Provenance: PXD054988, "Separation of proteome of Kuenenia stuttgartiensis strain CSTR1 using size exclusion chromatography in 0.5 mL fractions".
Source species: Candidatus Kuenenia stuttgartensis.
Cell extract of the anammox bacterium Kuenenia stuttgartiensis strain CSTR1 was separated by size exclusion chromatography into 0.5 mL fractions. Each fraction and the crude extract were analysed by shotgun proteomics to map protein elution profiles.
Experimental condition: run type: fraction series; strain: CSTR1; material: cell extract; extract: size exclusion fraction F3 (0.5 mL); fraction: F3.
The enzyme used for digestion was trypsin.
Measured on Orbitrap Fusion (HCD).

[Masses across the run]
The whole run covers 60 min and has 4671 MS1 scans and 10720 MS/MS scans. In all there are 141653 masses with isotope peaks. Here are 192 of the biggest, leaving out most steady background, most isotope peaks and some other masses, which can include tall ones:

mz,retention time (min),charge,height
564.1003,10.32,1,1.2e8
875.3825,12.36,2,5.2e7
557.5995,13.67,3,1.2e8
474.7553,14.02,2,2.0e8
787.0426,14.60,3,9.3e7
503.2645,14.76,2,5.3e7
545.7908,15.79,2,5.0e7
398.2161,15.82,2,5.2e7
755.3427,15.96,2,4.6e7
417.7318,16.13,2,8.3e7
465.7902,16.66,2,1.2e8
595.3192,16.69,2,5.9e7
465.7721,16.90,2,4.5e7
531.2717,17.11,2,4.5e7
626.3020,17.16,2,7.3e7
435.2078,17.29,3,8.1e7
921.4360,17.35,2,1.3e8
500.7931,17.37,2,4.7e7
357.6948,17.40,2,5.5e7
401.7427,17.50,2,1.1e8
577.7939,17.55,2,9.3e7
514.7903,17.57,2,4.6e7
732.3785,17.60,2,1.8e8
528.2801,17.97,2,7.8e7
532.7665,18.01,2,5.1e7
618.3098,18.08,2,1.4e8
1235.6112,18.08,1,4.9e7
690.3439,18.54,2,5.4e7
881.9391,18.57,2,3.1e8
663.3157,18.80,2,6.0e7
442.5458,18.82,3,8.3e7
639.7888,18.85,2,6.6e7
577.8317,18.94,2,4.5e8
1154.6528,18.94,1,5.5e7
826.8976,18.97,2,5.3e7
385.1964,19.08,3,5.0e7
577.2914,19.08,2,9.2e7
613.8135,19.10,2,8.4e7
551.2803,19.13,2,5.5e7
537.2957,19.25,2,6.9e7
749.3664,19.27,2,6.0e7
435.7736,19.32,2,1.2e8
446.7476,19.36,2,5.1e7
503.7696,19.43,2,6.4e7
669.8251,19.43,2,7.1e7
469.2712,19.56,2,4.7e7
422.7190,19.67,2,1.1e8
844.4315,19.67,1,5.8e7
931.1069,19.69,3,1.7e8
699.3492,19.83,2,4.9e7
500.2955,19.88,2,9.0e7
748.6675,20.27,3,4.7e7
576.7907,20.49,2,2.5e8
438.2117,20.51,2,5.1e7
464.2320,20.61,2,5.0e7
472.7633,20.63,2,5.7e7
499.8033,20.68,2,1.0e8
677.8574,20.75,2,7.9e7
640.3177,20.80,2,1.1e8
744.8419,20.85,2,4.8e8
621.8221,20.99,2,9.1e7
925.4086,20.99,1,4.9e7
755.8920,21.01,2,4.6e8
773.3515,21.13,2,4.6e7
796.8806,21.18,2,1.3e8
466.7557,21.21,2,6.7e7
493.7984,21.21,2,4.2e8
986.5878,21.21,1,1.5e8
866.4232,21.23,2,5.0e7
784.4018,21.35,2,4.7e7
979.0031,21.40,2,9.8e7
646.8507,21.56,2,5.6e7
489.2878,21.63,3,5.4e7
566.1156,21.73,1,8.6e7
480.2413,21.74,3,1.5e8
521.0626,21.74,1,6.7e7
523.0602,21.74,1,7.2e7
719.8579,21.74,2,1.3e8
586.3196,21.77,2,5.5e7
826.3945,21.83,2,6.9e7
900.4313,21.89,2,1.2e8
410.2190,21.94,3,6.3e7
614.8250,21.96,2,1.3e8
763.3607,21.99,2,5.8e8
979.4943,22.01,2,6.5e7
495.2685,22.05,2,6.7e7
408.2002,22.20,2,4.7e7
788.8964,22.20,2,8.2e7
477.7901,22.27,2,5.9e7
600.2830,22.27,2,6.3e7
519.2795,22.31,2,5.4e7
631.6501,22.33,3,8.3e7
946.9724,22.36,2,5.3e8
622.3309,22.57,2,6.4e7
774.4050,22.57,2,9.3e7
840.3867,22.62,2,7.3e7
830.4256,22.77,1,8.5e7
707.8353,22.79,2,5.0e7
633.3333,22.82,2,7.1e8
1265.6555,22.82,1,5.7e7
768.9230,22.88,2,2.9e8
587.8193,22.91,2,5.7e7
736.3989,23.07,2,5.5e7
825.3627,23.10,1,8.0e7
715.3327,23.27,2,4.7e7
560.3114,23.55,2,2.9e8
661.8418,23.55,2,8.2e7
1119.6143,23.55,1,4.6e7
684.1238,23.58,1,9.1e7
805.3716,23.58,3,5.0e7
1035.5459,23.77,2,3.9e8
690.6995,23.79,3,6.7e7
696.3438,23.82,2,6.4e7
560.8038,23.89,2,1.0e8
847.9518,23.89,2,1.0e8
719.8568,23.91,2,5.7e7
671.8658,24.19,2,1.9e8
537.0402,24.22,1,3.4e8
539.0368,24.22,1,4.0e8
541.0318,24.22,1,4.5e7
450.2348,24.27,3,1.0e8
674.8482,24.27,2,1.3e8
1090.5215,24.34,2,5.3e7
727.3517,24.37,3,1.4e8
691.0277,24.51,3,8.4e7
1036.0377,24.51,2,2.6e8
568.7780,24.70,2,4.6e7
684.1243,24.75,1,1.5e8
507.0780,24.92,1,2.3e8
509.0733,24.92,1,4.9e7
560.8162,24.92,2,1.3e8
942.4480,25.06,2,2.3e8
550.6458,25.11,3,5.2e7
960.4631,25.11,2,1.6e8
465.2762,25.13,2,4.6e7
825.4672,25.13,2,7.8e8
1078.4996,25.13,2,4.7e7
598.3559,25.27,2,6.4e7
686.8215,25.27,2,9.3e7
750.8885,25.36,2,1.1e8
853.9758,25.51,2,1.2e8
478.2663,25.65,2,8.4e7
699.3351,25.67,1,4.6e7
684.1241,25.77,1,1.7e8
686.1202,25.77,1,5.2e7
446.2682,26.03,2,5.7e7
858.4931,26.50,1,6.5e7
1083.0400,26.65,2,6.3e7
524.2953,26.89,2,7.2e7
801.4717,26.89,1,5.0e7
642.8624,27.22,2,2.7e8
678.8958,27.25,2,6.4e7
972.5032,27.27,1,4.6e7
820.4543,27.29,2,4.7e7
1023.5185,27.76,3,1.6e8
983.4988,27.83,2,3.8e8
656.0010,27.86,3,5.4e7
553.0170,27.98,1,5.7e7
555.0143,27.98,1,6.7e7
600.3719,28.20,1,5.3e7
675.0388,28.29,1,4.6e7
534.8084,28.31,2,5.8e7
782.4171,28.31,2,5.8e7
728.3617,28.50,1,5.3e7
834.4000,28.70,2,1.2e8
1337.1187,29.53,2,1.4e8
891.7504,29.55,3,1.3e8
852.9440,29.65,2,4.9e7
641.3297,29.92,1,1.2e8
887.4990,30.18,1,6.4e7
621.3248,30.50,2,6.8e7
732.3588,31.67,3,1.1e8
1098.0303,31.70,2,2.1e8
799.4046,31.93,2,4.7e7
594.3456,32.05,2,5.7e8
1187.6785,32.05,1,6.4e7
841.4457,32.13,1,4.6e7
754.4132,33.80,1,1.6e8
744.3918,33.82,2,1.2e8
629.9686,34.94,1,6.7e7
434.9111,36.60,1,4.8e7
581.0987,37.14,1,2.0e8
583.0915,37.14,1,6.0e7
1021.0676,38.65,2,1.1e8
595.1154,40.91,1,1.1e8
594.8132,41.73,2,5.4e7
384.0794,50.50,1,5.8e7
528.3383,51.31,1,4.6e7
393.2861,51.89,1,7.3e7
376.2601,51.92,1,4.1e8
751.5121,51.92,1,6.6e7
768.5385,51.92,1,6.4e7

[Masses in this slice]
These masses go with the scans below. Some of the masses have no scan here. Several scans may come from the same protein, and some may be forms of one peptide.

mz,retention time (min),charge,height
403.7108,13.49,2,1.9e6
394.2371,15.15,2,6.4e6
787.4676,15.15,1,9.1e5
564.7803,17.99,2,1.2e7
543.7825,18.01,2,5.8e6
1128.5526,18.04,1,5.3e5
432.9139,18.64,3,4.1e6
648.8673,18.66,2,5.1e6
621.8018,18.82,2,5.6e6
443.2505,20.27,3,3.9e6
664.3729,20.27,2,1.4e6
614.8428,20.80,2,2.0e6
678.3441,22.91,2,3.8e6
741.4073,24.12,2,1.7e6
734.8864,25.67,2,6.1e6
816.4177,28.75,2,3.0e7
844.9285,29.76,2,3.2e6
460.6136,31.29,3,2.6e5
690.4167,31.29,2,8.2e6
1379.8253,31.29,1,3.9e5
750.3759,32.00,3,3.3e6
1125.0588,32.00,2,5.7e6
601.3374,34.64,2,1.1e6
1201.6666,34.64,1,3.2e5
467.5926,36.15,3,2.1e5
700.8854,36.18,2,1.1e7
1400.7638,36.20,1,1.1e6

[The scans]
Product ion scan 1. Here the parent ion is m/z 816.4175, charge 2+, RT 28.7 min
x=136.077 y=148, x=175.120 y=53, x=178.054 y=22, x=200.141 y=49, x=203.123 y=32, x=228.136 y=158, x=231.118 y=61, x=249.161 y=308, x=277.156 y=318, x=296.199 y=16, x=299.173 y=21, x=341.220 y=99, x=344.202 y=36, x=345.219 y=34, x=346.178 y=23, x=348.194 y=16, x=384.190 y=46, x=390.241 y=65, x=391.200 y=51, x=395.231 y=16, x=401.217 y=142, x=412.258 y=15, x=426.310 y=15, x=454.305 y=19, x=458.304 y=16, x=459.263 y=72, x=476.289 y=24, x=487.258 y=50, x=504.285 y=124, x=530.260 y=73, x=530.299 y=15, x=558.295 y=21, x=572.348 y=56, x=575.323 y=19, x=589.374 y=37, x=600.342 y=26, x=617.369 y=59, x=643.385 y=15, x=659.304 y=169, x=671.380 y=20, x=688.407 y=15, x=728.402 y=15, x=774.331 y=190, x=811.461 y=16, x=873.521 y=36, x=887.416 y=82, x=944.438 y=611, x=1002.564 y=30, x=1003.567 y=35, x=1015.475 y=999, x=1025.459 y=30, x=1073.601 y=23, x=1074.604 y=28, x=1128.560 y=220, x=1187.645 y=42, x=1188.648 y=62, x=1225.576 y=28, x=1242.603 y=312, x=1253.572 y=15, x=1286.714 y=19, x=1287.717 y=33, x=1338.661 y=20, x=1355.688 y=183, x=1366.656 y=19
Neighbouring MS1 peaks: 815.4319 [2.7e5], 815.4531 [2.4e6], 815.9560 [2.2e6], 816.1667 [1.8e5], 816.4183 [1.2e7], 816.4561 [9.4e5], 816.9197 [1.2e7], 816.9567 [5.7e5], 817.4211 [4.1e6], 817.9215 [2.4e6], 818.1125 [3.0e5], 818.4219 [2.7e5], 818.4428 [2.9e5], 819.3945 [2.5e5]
Interpreted peaks:
y1 +R: 175.120
y3 +PE: 401.217
y4 +E: 530.260
y5 +E: 659.304
y6 +D: 774.331
y7 +I: 887.416
y8 +G: 944.438
y9 +A: 1015.475
y10 +I: 1128.560
y11 +N: 1242.603
y12 +L: 1355.688
b2 +YL: 277.156
b3 +L: 390.241
b4 +N: 504.285
b5 +I: 617.369
b6 +A: 688.407
y3-NH3: 384.190
y11-NH3: 1225.576
y12-NH3: 1338.661
b4-NH3: 487.258
b5-NH3: 600.342
b6-NH3: 671.380
b7-NH3: 728.402
a2: 249.161
a4: 476.289
a5: 589.374
internal-LN-CO: 200.141
internal-LN: 228.136
internal-NIA: 299.173
internal-LLN: 341.220
internal-LNIA: 412.258
internal-LLNI: 454.305
Y immonium: 136.077
Peptide matches:
#1 YLLNIAGIDEEPER - 99%

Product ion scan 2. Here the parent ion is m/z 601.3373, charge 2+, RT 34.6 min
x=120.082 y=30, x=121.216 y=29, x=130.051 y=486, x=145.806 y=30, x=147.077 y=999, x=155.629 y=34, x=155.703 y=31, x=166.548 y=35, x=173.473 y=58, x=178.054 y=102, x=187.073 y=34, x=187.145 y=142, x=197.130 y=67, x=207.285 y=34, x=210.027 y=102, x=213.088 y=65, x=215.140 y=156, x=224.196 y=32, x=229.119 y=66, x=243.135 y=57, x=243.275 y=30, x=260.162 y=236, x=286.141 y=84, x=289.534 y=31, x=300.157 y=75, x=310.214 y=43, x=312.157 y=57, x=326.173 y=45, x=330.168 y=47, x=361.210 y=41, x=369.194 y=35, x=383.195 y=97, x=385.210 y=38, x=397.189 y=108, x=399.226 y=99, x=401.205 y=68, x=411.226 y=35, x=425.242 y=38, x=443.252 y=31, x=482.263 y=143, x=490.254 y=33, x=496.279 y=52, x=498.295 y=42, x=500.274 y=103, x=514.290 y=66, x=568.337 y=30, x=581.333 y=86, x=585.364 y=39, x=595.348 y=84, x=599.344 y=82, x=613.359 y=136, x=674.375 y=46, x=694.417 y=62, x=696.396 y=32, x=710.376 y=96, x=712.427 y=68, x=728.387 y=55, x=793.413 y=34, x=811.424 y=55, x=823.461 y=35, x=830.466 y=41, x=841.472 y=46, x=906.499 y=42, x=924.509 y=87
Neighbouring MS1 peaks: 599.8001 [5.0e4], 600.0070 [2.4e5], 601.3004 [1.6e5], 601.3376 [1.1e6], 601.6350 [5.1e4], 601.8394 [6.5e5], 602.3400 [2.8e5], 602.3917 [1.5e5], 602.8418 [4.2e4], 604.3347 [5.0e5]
Interpreted peaks:
y1 +Q: 147.077
y2 +L: 260.162
y3 +T: 361.210
y4 +E: 490.254
b2 +IT: 215.140
b5 +LGE: 514.290
b6 +V: 613.359
b7 +V: 712.427
b8 +E: 841.472
y1-NH3: 130.051
y2-NH3: 243.135
b2-H2O: 197.130
b3-H2O: 310.214
b5-H2O: 496.279
b6-H2O: 595.348
b7-H2O: 694.417
b8-H2O: 823.461
b9-H2O: 924.509
a2: 187.145
a6: 585.364
internal-GE: 187.073
internal-EV: 229.119
internal-GEV: 286.141
internal-LGE: 300.157
internal-VET-H2O: 312.157
internal-VET: 330.168
internal-GEVV: 385.210
internal-LGEV: 399.226
internal-TLGE: 401.205
internal-VETL: 443.252
Peptide matches:
#1 ITLGEVVETLQ - 99%

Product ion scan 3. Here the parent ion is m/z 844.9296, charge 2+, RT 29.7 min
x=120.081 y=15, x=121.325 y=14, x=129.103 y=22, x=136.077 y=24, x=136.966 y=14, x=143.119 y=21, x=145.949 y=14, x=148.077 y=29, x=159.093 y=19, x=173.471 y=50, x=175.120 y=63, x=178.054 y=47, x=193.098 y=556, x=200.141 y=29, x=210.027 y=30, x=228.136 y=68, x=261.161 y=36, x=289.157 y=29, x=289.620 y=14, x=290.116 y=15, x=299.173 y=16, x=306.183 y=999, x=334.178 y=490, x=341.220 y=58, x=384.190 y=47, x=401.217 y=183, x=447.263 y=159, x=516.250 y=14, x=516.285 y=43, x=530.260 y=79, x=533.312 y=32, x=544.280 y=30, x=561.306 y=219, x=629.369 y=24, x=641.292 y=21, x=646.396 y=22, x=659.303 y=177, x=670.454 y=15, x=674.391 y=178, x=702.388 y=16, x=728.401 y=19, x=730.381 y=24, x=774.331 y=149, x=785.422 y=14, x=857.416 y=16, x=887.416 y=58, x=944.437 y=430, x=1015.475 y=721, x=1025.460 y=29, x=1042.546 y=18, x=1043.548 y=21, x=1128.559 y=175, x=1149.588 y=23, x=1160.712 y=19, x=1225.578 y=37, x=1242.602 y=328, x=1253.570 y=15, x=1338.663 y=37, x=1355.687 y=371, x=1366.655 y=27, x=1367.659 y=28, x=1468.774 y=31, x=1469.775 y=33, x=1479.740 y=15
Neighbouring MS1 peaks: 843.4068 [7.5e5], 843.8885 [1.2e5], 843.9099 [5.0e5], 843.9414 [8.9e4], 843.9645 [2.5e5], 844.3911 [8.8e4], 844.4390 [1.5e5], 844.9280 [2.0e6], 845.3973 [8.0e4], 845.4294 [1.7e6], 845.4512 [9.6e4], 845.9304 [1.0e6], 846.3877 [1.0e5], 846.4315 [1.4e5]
Compared with scan 1, the neutral mass is about 57.02 Da heavier. Recurring here: scan 1's y5, y6, y7, y8, y9, y10, y11 and y12. Shifted by that mass: that scan's b2 to 334.178, b3 to 447.263, b4 to 561.306, b5 to 674.391.
Interpreted peaks:
y1 +R: 175.120
y3 +PE: 401.217
y4 +E: 530.260
y5 +E: 659.303
y6 +D: 774.331
y7 +I: 887.416
y8 +G: 944.437
y9 +A: 1015.475
y10 +I: 1128.559
y11 +N: 1242.602
y12 +L: 1355.687
y13 +L: 1468.774
b2 +(+57.02)-YL: 334.178
b3 +L: 447.263
b4 +N: 561.306
b5 +I: 674.391
y3-NH3: 384.190
y5-H2O: 641.292
y11-NH3: 1225.578
y12-NH3: 1338.663
b4-NH3: 544.280
b6-NH3: 728.401
b7-NH3: 785.422
a1: 193.098
a2: 306.183
a4: 533.312
a5: 646.396
internal-LN-CO: 200.141
internal-LN: 228.136
internal-NIA: 299.173
internal-LLN: 341.220
Y immonium: 136.077
y13 iso1: 1469.775
Peptide matches:
#1 (+57.02)-YLLNIAGIDEEPER - 80%
#2 another sequence or form - 20%

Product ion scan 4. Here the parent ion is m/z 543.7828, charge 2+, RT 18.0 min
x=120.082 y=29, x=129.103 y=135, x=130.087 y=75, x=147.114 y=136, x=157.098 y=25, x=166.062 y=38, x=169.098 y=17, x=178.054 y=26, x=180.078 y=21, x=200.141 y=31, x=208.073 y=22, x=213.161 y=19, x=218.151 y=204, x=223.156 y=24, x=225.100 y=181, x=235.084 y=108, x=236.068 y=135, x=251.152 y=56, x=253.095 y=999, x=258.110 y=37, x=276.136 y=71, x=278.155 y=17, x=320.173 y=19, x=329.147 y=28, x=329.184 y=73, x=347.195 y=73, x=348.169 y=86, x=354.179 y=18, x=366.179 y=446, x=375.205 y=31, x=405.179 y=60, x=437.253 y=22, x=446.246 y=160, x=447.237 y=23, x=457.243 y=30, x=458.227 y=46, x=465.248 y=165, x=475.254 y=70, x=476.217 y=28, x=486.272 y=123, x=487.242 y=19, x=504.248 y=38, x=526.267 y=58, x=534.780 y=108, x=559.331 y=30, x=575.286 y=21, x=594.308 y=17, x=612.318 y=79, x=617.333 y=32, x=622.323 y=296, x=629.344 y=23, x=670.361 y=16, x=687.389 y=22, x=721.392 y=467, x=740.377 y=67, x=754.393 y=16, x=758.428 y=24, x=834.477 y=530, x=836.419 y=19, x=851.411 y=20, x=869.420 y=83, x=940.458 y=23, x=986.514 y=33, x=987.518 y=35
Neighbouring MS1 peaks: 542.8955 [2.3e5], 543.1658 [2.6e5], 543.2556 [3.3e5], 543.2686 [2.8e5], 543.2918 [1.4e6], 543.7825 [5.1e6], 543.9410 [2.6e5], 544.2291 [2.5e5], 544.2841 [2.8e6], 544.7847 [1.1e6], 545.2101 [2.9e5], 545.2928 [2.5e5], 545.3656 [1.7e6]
Interpreted peaks:
y1 +K: 147.114
y2 +A: 218.151
y3 +E: 347.195
y4 +Q: 475.254
y5 +F: 622.323
y6 +V: 721.392
y7 +L: 834.477
y8^2 +H: 486.272
b2 +DH: 253.095
b3 +L: 366.179
b4 +V: 465.248
b5 +F: 612.318
b6 +Q: 740.377
b7 +E: 869.420
b8 +A: 940.458
y1-H2O: 129.103
y1-NH3: 130.087
y2-H2O: 200.141
y3-H2O: 329.184
y4-H2O: 457.243
y4-NH3: 458.227
b2-H2O: 235.084
b3-H2O: 348.169
b4-H2O: 447.237
b5-H2O: 594.308
b7-H2O: 851.411
a2: 225.100
a4: 437.253
precursor-H2O^2: 534.780
internal-LV: 213.161
internal-HL-CO: 223.156
internal-HL: 251.152
internal-QE: 258.110
internal-FQ: 276.136
internal-QEA: 329.147
internal-VFQ: 375.205
internal-FQE: 405.179
internal-FQEA: 476.217
internal-VFQE: 504.248
F immonium: 120.082
Peptide matches:
#1 DHLVFQEAK - 99%
Looks chimeric with: VGGNAQIPAMK (2+), giving b2 157.098, y2 278.155, y4 446.246, y5 559.331, y6 687.389, y7 758.428, y10 986.514

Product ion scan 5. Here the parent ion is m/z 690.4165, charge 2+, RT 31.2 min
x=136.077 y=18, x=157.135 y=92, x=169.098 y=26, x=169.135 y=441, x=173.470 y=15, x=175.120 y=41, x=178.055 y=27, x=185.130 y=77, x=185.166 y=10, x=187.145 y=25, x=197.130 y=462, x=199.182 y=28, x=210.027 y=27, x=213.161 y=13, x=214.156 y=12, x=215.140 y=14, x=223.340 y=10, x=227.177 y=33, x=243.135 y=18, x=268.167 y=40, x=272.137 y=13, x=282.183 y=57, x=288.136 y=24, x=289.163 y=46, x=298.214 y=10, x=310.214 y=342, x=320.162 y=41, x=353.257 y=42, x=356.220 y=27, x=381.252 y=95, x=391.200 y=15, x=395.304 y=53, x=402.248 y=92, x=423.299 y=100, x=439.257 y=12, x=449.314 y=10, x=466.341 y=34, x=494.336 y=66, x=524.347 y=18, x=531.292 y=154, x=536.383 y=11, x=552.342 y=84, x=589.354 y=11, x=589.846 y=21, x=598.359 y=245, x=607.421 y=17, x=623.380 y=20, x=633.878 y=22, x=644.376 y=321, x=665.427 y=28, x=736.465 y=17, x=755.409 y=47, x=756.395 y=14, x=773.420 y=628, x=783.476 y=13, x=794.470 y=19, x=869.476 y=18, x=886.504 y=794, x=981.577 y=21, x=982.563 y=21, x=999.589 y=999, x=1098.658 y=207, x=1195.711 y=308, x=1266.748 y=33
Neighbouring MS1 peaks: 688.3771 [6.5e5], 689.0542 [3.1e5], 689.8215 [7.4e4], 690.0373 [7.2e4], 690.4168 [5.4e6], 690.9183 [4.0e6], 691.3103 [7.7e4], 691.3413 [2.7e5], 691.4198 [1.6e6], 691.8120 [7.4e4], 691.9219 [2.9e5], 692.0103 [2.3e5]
Interpreted peaks:
y1 +R: 175.120
y2 +N: 289.163
y3 +L: 402.248
y4 +E: 531.292
y5 +I: 644.376
y6 +E: 773.420
y7 +L: 886.504
y8 +L: 999.589
y9 +V: 1098.658
y10 +P: 1195.711
y10^2: 598.359
y11 +A: 1266.748
y11^2: 633.878
b2 +IA: 185.130
b3 +P: 282.183
b4 +V: 381.252
b5 +L: 494.336
b6 +L: 607.421
b7 +E: 736.465
y2-NH3: 272.137
y6-H2O: 755.409
y6-NH3: 756.395
y7-NH3: 869.476
y8-H2O: 981.577
y8-NH3: 982.563
y10-H2O^2: 589.354
y10-NH3^2: 589.846
a2: 157.135
a4: 353.257
a5: 466.341
internal-AP: 169.098
internal-PV-CO: 169.135
internal-VL-CO: 185.166
internal-PV: 197.130
internal-LL-CO: 199.182
internal-VL: 213.161
internal-LE-CO: 215.140
internal-LL: 227.177
internal-LE: 243.135
internal-APV: 268.167
internal-PVL: 310.214
internal-LLE: 356.220
internal-PVLL: 423.299
internal-PVLLE: 552.342
internal-PVLLEI: 665.427
Peptide matches:
#1 IAPVLLEIELNR - 99%

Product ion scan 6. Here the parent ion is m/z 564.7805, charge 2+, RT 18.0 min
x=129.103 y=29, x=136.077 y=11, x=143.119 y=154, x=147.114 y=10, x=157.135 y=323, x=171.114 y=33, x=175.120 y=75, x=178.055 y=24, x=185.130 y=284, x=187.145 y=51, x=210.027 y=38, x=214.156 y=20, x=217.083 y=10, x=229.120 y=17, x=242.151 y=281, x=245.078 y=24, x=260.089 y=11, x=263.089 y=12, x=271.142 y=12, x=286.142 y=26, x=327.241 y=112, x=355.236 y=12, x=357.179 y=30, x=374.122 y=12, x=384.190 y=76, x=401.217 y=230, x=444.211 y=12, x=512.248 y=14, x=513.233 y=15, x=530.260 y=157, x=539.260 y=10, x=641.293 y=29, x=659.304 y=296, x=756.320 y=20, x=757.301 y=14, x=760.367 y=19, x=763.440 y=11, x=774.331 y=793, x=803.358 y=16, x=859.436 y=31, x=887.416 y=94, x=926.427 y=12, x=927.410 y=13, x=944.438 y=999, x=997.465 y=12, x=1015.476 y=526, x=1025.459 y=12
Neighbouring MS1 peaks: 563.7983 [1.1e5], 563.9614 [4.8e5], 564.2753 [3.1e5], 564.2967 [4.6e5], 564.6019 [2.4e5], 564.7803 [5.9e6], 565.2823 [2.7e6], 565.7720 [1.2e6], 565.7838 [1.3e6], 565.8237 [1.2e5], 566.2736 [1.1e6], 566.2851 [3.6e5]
Relative to scan 1, the neutral mass is about 503.27 Da lighter. Recurring here: that scan's y1, y3, y4, y5, y6, y7, y8 and y9. Shifted by that mass: that scan's b6 to 185.130 (b2 here).
Interpreted peaks:
y1 +R: 175.120
y3 +PE: 401.217
y4 +E: 530.260
y5 +E: 659.304
y6 +D: 774.331
y7 +I: 887.416
y7^2: 444.211
y8 +G: 944.438
y9 +A: 1015.476
b2 +IA: 185.130
b3 +G: 242.151
b4 +I: 355.236
y3-NH3: 384.190
y4-H2O: 512.248
y4-NH3: 513.233
y5-H2O: 641.293
y6-H2O: 756.320
y6-NH3: 757.301
y8-H2O: 926.427
y8-NH3: 927.410
y9-H2O: 997.465
a2: 157.135
a3: 214.156
a4: 327.241
internal-GI-CO: 143.119
internal-GI: 171.114
internal-DE-CO: 217.083
internal-ID: 229.120
internal-DE: 245.078
internal-GID: 286.142
internal-AGID: 357.179
internal-DEE: 374.122
Peptide matches:
#1 IAGIDEEPER - 99%

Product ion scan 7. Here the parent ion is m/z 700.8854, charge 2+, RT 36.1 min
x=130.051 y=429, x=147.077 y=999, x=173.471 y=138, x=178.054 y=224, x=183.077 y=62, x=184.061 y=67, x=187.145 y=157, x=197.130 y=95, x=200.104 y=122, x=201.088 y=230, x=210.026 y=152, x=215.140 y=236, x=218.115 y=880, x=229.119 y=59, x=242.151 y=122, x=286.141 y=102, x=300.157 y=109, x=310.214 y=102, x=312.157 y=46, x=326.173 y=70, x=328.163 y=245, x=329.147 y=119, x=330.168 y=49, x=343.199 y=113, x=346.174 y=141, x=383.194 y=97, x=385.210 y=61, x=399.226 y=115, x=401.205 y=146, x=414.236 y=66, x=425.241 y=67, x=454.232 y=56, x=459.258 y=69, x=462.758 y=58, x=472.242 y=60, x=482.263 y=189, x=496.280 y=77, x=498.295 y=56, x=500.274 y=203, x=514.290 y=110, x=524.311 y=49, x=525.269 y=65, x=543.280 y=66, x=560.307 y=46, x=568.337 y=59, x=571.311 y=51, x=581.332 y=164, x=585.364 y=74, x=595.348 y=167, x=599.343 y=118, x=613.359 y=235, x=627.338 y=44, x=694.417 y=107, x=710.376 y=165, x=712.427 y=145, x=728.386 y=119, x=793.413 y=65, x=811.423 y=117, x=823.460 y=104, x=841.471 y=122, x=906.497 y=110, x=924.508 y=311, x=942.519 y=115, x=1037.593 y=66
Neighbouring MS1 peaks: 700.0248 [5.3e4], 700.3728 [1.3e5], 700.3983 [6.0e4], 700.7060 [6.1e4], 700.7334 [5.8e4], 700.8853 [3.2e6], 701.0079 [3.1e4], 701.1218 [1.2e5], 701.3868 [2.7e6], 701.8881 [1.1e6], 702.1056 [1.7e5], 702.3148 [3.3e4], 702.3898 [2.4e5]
Compared with scan 2, the neutral mass is about 199.10 Da heavier. The peaks in common include that scan's b2, b5, b6, b7, b8 and y1. Moved by the same mass: scan 2's y2 to 459.258 (y4 here), y3 to 560.307 (y5 here).
Interpreted peaks:
y1 +Q: 147.077
y2 +A: 218.115
y3 +Q: 346.174
y4 +L: 459.258
y5 +T: 560.307
b2 +IT: 215.140
b5 +LGE: 514.290
b6 +V: 613.359
b7 +V: 712.427
b8 +E: 841.471
b9 +T: 942.519
y1-NH3: 130.051
y2-H2O: 200.104
y2-NH3: 201.088
y3-H2O: 328.163
y3-NH3: 329.147
y5-NH3: 543.280
b2-H2O: 197.130
b3-H2O: 310.214
b5-H2O: 496.280
b6-H2O: 595.348
b7-H2O: 694.417
b8-H2O: 823.460
b9-H2O: 924.508
b10-H2O: 1037.593
a2: 187.145
a6: 585.364
internal-EV: 229.119
internal-LQ: 242.151
internal-GEV: 286.141
internal-LGE: 300.157
internal-VET-H2O: 312.157
internal-VET: 330.168
internal-TLQ: 343.199
internal-GEVV: 385.210
internal-LGEV: 399.226
internal-TLGE: 401.205
internal-TLQA: 414.236
internal-ETLQ: 472.242
Peptide matches:
#1 ITLGEVVETLQAQ - 99%

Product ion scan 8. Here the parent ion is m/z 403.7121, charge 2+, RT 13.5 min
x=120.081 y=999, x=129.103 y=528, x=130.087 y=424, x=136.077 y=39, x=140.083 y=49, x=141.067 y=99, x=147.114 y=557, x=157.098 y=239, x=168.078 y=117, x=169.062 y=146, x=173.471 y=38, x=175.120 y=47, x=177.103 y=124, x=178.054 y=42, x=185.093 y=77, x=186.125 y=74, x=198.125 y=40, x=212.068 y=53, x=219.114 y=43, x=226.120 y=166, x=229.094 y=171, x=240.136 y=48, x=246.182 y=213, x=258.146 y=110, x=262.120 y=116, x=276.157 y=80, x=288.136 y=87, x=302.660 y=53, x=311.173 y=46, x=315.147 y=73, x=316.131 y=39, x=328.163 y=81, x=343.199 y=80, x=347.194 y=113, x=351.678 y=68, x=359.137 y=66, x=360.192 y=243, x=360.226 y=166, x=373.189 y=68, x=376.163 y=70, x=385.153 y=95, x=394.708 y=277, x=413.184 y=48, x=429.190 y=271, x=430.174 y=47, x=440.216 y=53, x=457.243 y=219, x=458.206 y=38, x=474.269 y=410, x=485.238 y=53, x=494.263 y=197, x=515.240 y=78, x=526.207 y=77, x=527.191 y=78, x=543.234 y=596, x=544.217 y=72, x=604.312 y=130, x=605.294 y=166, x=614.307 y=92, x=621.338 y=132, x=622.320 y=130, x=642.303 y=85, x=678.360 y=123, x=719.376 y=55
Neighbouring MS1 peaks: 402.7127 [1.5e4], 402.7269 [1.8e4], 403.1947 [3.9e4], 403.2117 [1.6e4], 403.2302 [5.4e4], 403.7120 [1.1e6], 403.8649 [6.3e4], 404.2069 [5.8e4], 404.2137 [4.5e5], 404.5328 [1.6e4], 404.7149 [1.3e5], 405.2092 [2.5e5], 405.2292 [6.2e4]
Interpreted peaks:
y1 +K: 147.114
y2 +V: 246.182
y3 +N: 360.226
y4 +N: 474.269
y5 +F: 621.338
y5^2: 311.173
y6 +G: 678.360
y1-H2O: 129.103
y1-NH3: 130.087
y3-NH3: 343.199
y4-NH3: 457.243
y5-NH3: 604.312
y5-NH3^2: 302.660
b2-H2O: 168.078
b2-NH3: 169.062
b3-H2O: 315.147
b3-NH3: 316.131
b4-H2O: 429.190
b4-NH3: 430.174
b5-H2O: 543.234
b5-NH3: 544.217
b6-H2O: 642.303
precursor-H2O^2: 394.708
internal-NN: 229.094
internal-FN: 262.120
internal-NNV: 328.163
internal-FNN: 376.163
F immonium: 120.081
Peptide matches:
#1 QGFNNVK - 99%

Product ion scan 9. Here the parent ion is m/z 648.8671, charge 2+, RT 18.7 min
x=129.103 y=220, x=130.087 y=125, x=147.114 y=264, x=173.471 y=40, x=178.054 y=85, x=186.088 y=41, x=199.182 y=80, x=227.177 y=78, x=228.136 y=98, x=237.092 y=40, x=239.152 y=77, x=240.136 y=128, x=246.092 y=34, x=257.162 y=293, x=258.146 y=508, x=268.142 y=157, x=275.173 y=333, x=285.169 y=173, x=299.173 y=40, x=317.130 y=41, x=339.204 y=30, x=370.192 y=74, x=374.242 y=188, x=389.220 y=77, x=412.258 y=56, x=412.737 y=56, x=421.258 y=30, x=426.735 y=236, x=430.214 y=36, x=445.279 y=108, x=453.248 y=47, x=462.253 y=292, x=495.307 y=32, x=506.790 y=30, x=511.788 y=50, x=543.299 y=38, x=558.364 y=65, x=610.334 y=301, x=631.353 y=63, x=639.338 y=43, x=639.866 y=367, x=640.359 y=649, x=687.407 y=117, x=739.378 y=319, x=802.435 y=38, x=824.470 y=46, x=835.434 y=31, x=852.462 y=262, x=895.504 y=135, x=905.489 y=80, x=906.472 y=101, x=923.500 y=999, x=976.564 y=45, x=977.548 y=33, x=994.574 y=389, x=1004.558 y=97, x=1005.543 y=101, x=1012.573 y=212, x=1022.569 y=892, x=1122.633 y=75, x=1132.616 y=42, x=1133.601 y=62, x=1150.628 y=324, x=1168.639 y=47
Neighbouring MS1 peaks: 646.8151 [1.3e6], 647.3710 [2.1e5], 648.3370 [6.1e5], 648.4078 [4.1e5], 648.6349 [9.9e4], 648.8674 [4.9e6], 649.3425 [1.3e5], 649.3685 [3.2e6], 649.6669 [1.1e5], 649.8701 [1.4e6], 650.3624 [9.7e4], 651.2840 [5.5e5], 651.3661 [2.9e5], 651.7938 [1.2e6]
Interpreted peaks:
y1 +K: 147.114
y2 +Q: 275.173
y3 +V: 374.242
y4 +A: 445.279
y5 +L: 558.364
y6 +E: 687.407
y7 +D: 802.435
y9 +PI: 1012.573
y9^2: 506.790
b2 +QR: 285.169
b4 +PI: 495.307
b5 +D: 610.334
b6 +E: 739.378
b6^2: 370.192
b7 +L: 852.462
b7^2: 426.735
b8 +A: 923.500
b8^2: 462.253
b9 +V: 1022.569
b9^2: 511.788
b10 +Q: 1150.628
y1-H2O: 129.103
y1-NH3: 130.087
y2-H2O: 257.162
y2-NH3: 258.146
b2-NH3: 268.142
b7-NH3: 835.434
b8-H2O: 905.489
b8-NH3: 906.472
b8-H2O^2: 453.248
b9-H2O: 1004.558
b9-NH3: 1005.543
b10-H2O: 1132.616
b10-NH3: 1133.601
a7: 824.470
a8: 895.504
a9: 994.574
a10: 1122.633
precursor-H2O^2: 639.866
precursor-NH3^2: 640.359
internal-VQ: 228.136
internal-AVQ: 299.173
internal-LAVQ: 412.258
internal-PIDELA: 639.338
Peptide matches:
#1 QRPIDELAVQK - 99%

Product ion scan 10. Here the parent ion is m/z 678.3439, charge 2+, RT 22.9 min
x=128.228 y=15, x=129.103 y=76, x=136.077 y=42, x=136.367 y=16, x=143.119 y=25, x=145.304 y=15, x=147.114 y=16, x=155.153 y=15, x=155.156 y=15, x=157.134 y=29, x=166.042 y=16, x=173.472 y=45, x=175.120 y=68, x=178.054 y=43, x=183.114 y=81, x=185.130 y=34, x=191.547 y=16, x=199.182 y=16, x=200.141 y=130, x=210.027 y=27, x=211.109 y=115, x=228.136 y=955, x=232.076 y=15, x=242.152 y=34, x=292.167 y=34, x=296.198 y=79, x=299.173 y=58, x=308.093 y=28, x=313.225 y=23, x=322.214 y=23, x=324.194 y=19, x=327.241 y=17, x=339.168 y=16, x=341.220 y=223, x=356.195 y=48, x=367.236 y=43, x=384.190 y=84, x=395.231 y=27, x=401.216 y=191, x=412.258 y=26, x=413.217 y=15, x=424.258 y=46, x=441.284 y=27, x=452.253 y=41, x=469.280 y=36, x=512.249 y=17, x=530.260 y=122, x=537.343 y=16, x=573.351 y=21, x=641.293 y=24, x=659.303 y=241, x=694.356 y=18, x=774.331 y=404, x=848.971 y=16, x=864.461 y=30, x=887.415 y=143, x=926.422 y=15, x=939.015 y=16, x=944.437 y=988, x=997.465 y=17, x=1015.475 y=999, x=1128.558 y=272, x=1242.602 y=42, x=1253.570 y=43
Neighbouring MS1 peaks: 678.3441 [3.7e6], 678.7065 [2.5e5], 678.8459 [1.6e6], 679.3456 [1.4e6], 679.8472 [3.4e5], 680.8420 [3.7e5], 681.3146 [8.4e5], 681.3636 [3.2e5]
Against scan 6, this peptide measures about 227.13 Da heavier. Recurring here: that scan's y1, y3, y4, y5, y6, y7, y8 and y9. Shifted by that mass: that scan's b2 to 412.258 (b4 here), b3 to 469.280 (b5 here).
Interpreted peaks:
y1 +R: 175.120
y3 +PE: 401.216
y4 +E: 530.260
y5 +E: 659.303
y6 +D: 774.331
y7 +I: 887.415
y8 +G: 944.437
y9 +A: 1015.475
y10 +I: 1128.558
y11 +N: 1242.602
b2 +LN: 228.136
b3 +I: 341.220
b4 +A: 412.258
b5 +G: 469.280
y3-NH3: 384.190
y4-H2O: 512.249
y5-H2O: 641.293
y8-H2O: 926.422
y9-H2O: 997.465
b2-NH3: 211.109
b3-NH3: 324.194
b4-NH3: 395.231
b5-NH3: 452.253
a2: 200.141
a3: 313.225
a5: 441.284
internal-IA-CO: 157.134
internal-IA: 185.130
internal-IAG: 242.152
internal-NIA: 299.173
internal-NIAG: 356.195
Peptide matches:
#1 LNIAGIDEEPER - 99%

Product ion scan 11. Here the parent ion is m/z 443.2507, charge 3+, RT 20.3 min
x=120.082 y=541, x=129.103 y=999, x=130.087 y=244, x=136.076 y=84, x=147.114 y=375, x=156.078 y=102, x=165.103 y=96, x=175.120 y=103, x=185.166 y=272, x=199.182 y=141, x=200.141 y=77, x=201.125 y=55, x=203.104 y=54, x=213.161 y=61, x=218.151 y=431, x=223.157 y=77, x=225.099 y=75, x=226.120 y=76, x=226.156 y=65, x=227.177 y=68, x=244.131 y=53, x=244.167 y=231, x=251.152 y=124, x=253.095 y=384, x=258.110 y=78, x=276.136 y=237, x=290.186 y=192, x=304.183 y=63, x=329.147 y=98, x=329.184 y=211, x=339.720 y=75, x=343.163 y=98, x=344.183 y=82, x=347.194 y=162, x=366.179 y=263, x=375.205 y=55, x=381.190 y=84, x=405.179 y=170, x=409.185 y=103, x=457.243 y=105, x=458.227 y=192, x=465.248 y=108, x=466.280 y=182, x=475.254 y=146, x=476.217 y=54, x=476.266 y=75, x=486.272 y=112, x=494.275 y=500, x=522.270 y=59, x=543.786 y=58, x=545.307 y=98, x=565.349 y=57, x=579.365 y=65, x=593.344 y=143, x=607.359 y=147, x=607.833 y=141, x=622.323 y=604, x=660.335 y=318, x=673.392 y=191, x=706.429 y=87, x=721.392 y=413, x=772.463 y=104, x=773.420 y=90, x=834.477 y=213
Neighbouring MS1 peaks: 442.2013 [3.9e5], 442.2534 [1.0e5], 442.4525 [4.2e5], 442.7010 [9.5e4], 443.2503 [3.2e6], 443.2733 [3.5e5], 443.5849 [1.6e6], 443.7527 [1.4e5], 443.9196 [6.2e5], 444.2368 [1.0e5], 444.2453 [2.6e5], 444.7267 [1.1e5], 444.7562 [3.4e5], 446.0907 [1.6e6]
Relative to scan 4, the neutral mass is about 241.18 Da heavier. Shared peaks include scan 4's y1, y2, y3, y4, y5, y6, y7 and y8^2. Moved by the same mass: that scan's b2 to 494.275 (b4 here), b3 to 607.359 (b5 here), b4 to 706.429 (b6 here).
Interpreted peaks:
y1 +K: 147.114
y2 +A: 218.151
y3 +E: 347.194
y4 +Q: 475.254
y5 +F: 622.323
y6 +V: 721.392
y7 +L: 834.477
y8^2 +H: 486.272
y9^2 +D: 543.786
y10^2 +K: 607.833
b4: 494.275
b5 +L: 607.359
b5^2: 304.183
b6 +V: 706.429
y1-H2O: 129.103
y1-NH3: 130.087
y2-H2O: 200.141
y2-NH3: 201.125
y3-H2O: 329.184
y4-H2O: 457.243
y4-NH3: 458.227
b4-H2O: 476.266
a4: 466.280
a5: 579.365
internal-LV-CO: 185.166
internal-LV: 213.161
internal-HL-CO: 223.157
internal-DH-CO: 225.099
internal-KD: 244.131
internal-HL: 251.152
internal-DH: 253.095
internal-QE: 258.110
internal-FQ: 276.136
internal-QEA: 329.147
internal-DHL: 366.179
internal-VFQ: 375.205
internal-KDH: 381.190
internal-FQE: 405.179
internal-DHLV: 465.248
internal-FQEA: 476.217
F immonium: 120.082
Peptide matches:
#1 LKDHLVFQEAK - 99%

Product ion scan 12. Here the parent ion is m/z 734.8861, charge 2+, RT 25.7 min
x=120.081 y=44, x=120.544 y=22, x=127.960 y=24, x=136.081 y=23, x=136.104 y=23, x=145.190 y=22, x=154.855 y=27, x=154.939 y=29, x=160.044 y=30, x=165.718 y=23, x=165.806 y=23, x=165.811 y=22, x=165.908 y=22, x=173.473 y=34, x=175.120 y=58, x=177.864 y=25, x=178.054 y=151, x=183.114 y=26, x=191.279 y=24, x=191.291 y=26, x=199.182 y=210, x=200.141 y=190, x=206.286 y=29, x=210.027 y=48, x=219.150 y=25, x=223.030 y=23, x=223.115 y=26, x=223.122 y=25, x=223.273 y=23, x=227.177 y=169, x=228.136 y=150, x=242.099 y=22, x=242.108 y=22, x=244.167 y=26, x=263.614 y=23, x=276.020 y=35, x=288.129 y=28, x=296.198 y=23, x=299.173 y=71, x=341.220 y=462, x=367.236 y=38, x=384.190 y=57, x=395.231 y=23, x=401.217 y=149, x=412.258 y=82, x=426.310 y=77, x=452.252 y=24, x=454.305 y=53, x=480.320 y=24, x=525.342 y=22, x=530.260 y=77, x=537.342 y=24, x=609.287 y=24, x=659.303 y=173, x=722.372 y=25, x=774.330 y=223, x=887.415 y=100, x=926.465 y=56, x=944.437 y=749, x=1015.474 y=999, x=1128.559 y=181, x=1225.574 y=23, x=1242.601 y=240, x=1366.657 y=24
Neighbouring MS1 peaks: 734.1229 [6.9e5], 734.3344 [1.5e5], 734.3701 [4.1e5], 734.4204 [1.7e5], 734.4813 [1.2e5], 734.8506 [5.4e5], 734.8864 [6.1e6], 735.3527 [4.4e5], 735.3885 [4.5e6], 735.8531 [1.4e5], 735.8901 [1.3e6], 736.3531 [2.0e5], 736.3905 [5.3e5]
Compared with scan 10, the neutral mass is about 113.08 Da heavier. Shared peaks include scan 10's y4, y5, y6, y7, y8, y9, y10 and y11. Moved by the same mass: scan 10's b2 to 341.220 (b3 here), b3 to 454.305 (b4 here), b4 to 525.342 (b5 here).
Interpreted peaks:
y1 +R: 175.120
y3 +PE: 401.217
y4 +E: 530.260
y5 +E: 659.303
y6 +D: 774.330
y7 +I: 887.415
y8 +G: 944.437
y9 +A: 1015.474
y10 +I: 1128.559
y11 +N: 1242.601
b2 +LL: 227.177
b3 +N: 341.220
b4 +I: 454.305
b5 +A: 525.342
y3-NH3: 384.190
y11-NH3: 1225.574
a2: 199.182
a4: 426.310
internal-LN-CO: 200.141
internal-LN: 228.136
internal-NIA: 299.173
internal-LNIA: 412.258
Peptide matches:
#1 LLNIAGIDEEPER - 99%

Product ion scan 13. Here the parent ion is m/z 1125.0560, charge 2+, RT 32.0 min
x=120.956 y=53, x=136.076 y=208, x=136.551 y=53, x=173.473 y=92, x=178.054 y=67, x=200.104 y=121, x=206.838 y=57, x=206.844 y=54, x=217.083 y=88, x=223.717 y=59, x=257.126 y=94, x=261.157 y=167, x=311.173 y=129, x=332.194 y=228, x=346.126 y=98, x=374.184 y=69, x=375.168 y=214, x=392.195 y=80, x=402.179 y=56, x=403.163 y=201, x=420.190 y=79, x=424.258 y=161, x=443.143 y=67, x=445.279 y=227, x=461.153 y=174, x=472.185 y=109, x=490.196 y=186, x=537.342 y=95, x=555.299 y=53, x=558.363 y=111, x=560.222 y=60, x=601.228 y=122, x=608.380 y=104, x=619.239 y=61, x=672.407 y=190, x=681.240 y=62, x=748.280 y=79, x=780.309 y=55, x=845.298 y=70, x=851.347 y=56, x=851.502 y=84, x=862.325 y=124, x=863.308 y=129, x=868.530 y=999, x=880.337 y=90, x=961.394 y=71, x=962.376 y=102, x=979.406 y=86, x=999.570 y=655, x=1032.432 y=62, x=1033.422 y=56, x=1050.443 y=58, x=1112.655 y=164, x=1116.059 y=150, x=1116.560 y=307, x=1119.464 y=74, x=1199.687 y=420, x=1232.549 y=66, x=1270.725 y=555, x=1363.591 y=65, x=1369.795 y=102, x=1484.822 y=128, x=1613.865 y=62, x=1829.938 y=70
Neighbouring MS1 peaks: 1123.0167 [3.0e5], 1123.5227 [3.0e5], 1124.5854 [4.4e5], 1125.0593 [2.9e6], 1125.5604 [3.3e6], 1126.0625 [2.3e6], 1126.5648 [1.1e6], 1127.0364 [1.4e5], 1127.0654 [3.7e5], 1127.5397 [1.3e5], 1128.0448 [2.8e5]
Interpreted peaks:
y2 +NK: 261.157
y3 +A: 332.194
y4 +L: 445.279
y5 +L: 558.363
y6 +N: 672.407
y8 +PV: 868.530
y9 +M: 999.570
y10 +I: 1112.655
y11 +S: 1199.687
y12 +A: 1270.725
y13 +V: 1369.795
y14 +D: 1484.822
y15 +E: 1613.865
y17 +SE: 1829.938
b2 +QA: 200.104
b3 +G: 257.126
b4 +Y: 420.190
b8: 880.337
b9 +V: 979.406
b10 +A: 1050.443
y8-NH3: 851.502
b4-H2O: 402.179
b4-NH3: 403.163
b5-NH3: 490.196
b6-NH3: 619.239
b7-NH3: 748.280
b8-H2O: 862.325
b8-NH3: 863.308
b9-H2O: 961.394
b9-NH3: 962.376
b10-H2O: 1032.432
b10-NH3: 1033.422
b11-H2O: 1119.464
b12-H2O: 1232.549
b13-H2O: 1363.591
a4: 392.195
precursor-H2O^2: 1116.059
precursor-NH3^2: 1116.560
internal-SE: 217.083
internal-PVN: 311.173
internal-SEE: 346.126
internal-PVNL: 424.258
internal-SEED: 461.153
internal-PVNLL: 537.342
internal-PVNLLA: 608.380
Y immonium: 136.076
Peptide matches:
#1 QAGYSEEDVASIMPVNLLANK - 99%

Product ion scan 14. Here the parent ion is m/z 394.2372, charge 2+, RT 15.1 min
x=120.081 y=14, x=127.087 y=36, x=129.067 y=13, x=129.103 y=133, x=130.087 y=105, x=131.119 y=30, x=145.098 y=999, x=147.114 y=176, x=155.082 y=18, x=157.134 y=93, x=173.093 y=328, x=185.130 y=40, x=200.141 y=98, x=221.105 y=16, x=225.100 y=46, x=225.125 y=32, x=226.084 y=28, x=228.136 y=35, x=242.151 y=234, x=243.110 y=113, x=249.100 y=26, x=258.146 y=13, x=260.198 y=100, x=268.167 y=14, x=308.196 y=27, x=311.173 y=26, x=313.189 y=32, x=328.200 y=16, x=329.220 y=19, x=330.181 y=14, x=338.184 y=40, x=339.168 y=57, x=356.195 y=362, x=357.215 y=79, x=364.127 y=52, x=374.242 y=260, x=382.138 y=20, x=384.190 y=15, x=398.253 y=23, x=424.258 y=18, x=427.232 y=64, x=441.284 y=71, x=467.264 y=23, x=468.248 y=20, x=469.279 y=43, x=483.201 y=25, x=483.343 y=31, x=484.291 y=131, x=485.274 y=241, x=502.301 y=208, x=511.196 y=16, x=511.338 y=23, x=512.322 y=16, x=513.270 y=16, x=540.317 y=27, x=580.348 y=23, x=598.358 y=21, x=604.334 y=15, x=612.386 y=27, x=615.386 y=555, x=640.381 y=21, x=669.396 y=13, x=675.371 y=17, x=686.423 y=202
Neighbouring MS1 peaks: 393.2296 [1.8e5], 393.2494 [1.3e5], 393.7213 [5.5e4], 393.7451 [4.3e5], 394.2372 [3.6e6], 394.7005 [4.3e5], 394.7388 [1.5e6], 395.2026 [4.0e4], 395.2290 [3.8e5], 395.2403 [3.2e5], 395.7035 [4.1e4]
Interpreted peaks:
y1 +K: 147.114
y2 +I: 260.198
y3 +N: 374.242
y4 +Q: 502.301
y5 +L: 615.386
y5^2: 308.196
y6 +A: 686.423
b2 +TA: 173.093
y1-H2O: 129.103
y1-NH3: 130.087
y3-NH3: 357.215
y4-H2O: 484.291
y4-NH3: 485.274
y5-NH3: 598.358
y6-NH3: 669.396
b2-H2O: 155.082
b3-H2O: 268.167
a2: 145.098
internal-AL-CO: 157.134
internal-AL: 185.130
internal-NI-CO: 200.141
internal-NI: 228.136
internal-LQ: 242.151
internal-QN: 243.110
internal-ALQ: 313.189
internal-LQN: 356.195
internal-ALQN: 427.232
internal-LQNI: 469.279
Peptide matches:
#1 TALQNIK - 99%

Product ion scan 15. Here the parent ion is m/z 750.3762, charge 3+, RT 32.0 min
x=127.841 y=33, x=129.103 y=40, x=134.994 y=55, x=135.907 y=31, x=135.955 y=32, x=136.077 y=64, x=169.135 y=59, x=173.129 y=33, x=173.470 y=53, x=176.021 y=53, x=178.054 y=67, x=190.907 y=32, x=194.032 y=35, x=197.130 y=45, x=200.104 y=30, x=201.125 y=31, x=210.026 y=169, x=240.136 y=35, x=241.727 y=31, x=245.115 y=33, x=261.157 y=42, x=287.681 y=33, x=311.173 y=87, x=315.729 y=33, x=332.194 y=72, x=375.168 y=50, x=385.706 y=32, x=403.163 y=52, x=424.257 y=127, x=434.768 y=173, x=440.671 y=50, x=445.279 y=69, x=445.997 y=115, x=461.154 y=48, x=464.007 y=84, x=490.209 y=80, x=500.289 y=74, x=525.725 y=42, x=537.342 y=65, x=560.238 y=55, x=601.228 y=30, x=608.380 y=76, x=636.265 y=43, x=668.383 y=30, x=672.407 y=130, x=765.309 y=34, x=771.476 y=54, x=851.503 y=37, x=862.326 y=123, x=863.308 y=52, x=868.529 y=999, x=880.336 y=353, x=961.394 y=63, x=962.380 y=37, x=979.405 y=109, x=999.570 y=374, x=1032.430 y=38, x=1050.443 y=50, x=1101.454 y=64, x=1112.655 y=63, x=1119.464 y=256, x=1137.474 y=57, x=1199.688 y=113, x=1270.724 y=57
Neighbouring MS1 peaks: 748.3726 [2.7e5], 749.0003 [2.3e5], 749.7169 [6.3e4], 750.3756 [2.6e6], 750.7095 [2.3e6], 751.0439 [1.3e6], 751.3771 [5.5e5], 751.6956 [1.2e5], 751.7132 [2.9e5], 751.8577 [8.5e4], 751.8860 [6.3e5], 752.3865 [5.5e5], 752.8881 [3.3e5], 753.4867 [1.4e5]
Same neutral mass as scan 13, at another charge and at about the same time. The peaks in common include that scan's y3, y4, y6, y8, y9, y10, y11 and y12.
Interpreted peaks:
y2 +NK: 261.157
y3 +A: 332.194
y4 +L: 445.279
y6 +NL: 672.407
y7 +V: 771.476
y8 +P: 868.529
y8^2: 434.768
y9 +M: 999.570
y9^2: 500.289
y10 +I: 1112.655
y11 +S: 1199.688
y12 +A: 1270.724
b2 +QA: 200.104
b6: 636.265
b7 +E: 765.309
b8 +D: 880.336
b9 +V: 979.405
b10 +A: 1050.443
b11 +S: 1137.474
y1-H2O: 129.103
y8-NH3: 851.503
b4-NH3: 403.163
b8-H2O: 862.326
b8-NH3: 863.308
b9-H2O: 961.394
b9-NH3: 962.380
b10-H2O: 1032.430
b11-H2O: 1119.464
internal-PV-CO: 169.135
internal-SI-CO: 173.129
internal-PV: 197.130
internal-SI: 201.125
internal-PVN: 311.173
internal-PVNL: 424.257
internal-SEED: 461.154
internal-PVNLL: 537.342
internal-PVNLLA: 608.380
Y immonium: 136.077
Peptide matches:
#1 QAGYSEEDVASIMPVNLLANK - 99%

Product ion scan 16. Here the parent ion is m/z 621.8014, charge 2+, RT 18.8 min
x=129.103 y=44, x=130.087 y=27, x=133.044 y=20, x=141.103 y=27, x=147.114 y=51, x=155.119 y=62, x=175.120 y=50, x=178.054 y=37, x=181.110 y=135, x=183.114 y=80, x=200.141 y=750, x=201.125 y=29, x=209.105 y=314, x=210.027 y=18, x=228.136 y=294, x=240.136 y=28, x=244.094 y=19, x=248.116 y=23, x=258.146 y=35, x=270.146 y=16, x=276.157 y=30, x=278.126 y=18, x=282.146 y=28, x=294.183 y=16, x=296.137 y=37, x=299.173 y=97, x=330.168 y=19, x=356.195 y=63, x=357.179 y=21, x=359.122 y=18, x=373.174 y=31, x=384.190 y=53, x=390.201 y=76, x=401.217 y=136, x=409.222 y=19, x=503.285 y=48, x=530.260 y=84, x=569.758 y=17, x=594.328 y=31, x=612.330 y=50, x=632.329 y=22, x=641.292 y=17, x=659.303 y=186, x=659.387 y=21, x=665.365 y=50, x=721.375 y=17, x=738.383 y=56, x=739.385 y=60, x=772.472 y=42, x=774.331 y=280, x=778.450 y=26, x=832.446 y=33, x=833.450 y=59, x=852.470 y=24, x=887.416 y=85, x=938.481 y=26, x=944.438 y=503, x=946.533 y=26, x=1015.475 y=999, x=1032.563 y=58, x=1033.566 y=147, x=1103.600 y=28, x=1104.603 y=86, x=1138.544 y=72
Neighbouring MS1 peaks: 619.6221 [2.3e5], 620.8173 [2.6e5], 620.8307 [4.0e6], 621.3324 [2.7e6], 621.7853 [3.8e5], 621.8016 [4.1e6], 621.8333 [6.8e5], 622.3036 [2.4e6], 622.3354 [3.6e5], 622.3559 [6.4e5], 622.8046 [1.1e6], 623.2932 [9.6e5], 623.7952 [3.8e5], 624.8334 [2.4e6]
Compared with scan 10, this peptide measures about 113.09 Da lighter. Shared peaks include that scan's y1, y3, y4, y5, y6, y7, y8 and y9. Moved by the same mass: scan 10's b3 to 228.136 (b2 here), b4 to 299.173 (b3 here), b5 to 356.195 (b4 here).
Interpreted peaks:
y1 +R: 175.120
y3 +PE: 401.217
y4 +E: 530.260
y5 +E: 659.303
y6 +D: 774.331
y7 +I: 887.416
y8 +G: 944.438
y9 +A: 1015.475
b2 +NI: 228.136
b3 +A: 299.173
b4 +G: 356.195
y3-NH3: 384.190
y5-H2O: 641.292
b3-NH3: 282.146
a2: 200.141
internal-AGID: 357.179
Peptide matches:
#1 NIAGIDEEPER - 99%

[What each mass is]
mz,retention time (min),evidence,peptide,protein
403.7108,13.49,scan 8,QGFNNVK,secF
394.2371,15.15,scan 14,TALQNIK,secF
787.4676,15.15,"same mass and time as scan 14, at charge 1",TALQNIK,secF
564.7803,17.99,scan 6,IAGIDEEPER,secF
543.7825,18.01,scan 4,DHLVFQEAK,secF
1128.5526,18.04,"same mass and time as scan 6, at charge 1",IAGIDEEPER,secF
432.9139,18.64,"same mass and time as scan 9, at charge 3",QRPIDELAVQK,secF
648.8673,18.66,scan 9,QRPIDELAVQK,secF
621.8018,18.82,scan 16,NIAGIDEEPER,secF
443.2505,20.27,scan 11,LKDHLVFQEAK,secF
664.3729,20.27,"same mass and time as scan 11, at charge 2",LKDHLVFQEAK,secF
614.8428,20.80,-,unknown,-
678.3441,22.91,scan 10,LNIAGIDEEPER,secF
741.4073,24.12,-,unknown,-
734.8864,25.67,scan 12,LLNIAGIDEEPER,secF
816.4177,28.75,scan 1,YLLNIAGIDEEPER,secF
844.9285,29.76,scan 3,(+57.02)-YLLNIAGIDEEPER (uncertain),"secF, if the peptide is right"
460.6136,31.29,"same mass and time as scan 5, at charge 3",IAPVLLEIELNR,secF
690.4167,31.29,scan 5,IAPVLLEIELNR,secF
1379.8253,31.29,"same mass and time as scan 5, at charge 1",IAPVLLEIELNR,secF
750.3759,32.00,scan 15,QAGYSEEDVASIMPVNLLANK,secF
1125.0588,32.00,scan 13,QAGYSEEDVASIMPVNLLANK,secF
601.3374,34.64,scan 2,ITLGEVVETLQ,secF
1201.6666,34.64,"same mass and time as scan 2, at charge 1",ITLGEVVETLQ,secF
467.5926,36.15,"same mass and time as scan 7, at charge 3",ITLGEVVETLQAQ,secF
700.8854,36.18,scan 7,ITLGEVVETLQAQ,secF
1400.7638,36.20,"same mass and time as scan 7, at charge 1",ITLGEVVETLQAQ,secF

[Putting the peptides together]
- Scans 1, 2, 4, 5, 6, 7, 8, 9, 10, 11, 12, 13, 14, 15 and 16: 14 peptides of Multifunctional fusion protein (secF, A0A6G7GKN5, Kuenenia stuttgartiensis). These scans cover residues 642-652, 656-690, 701-724, 738-756 and 779-785 of its 1158 residues. Scan 3 may belong here too.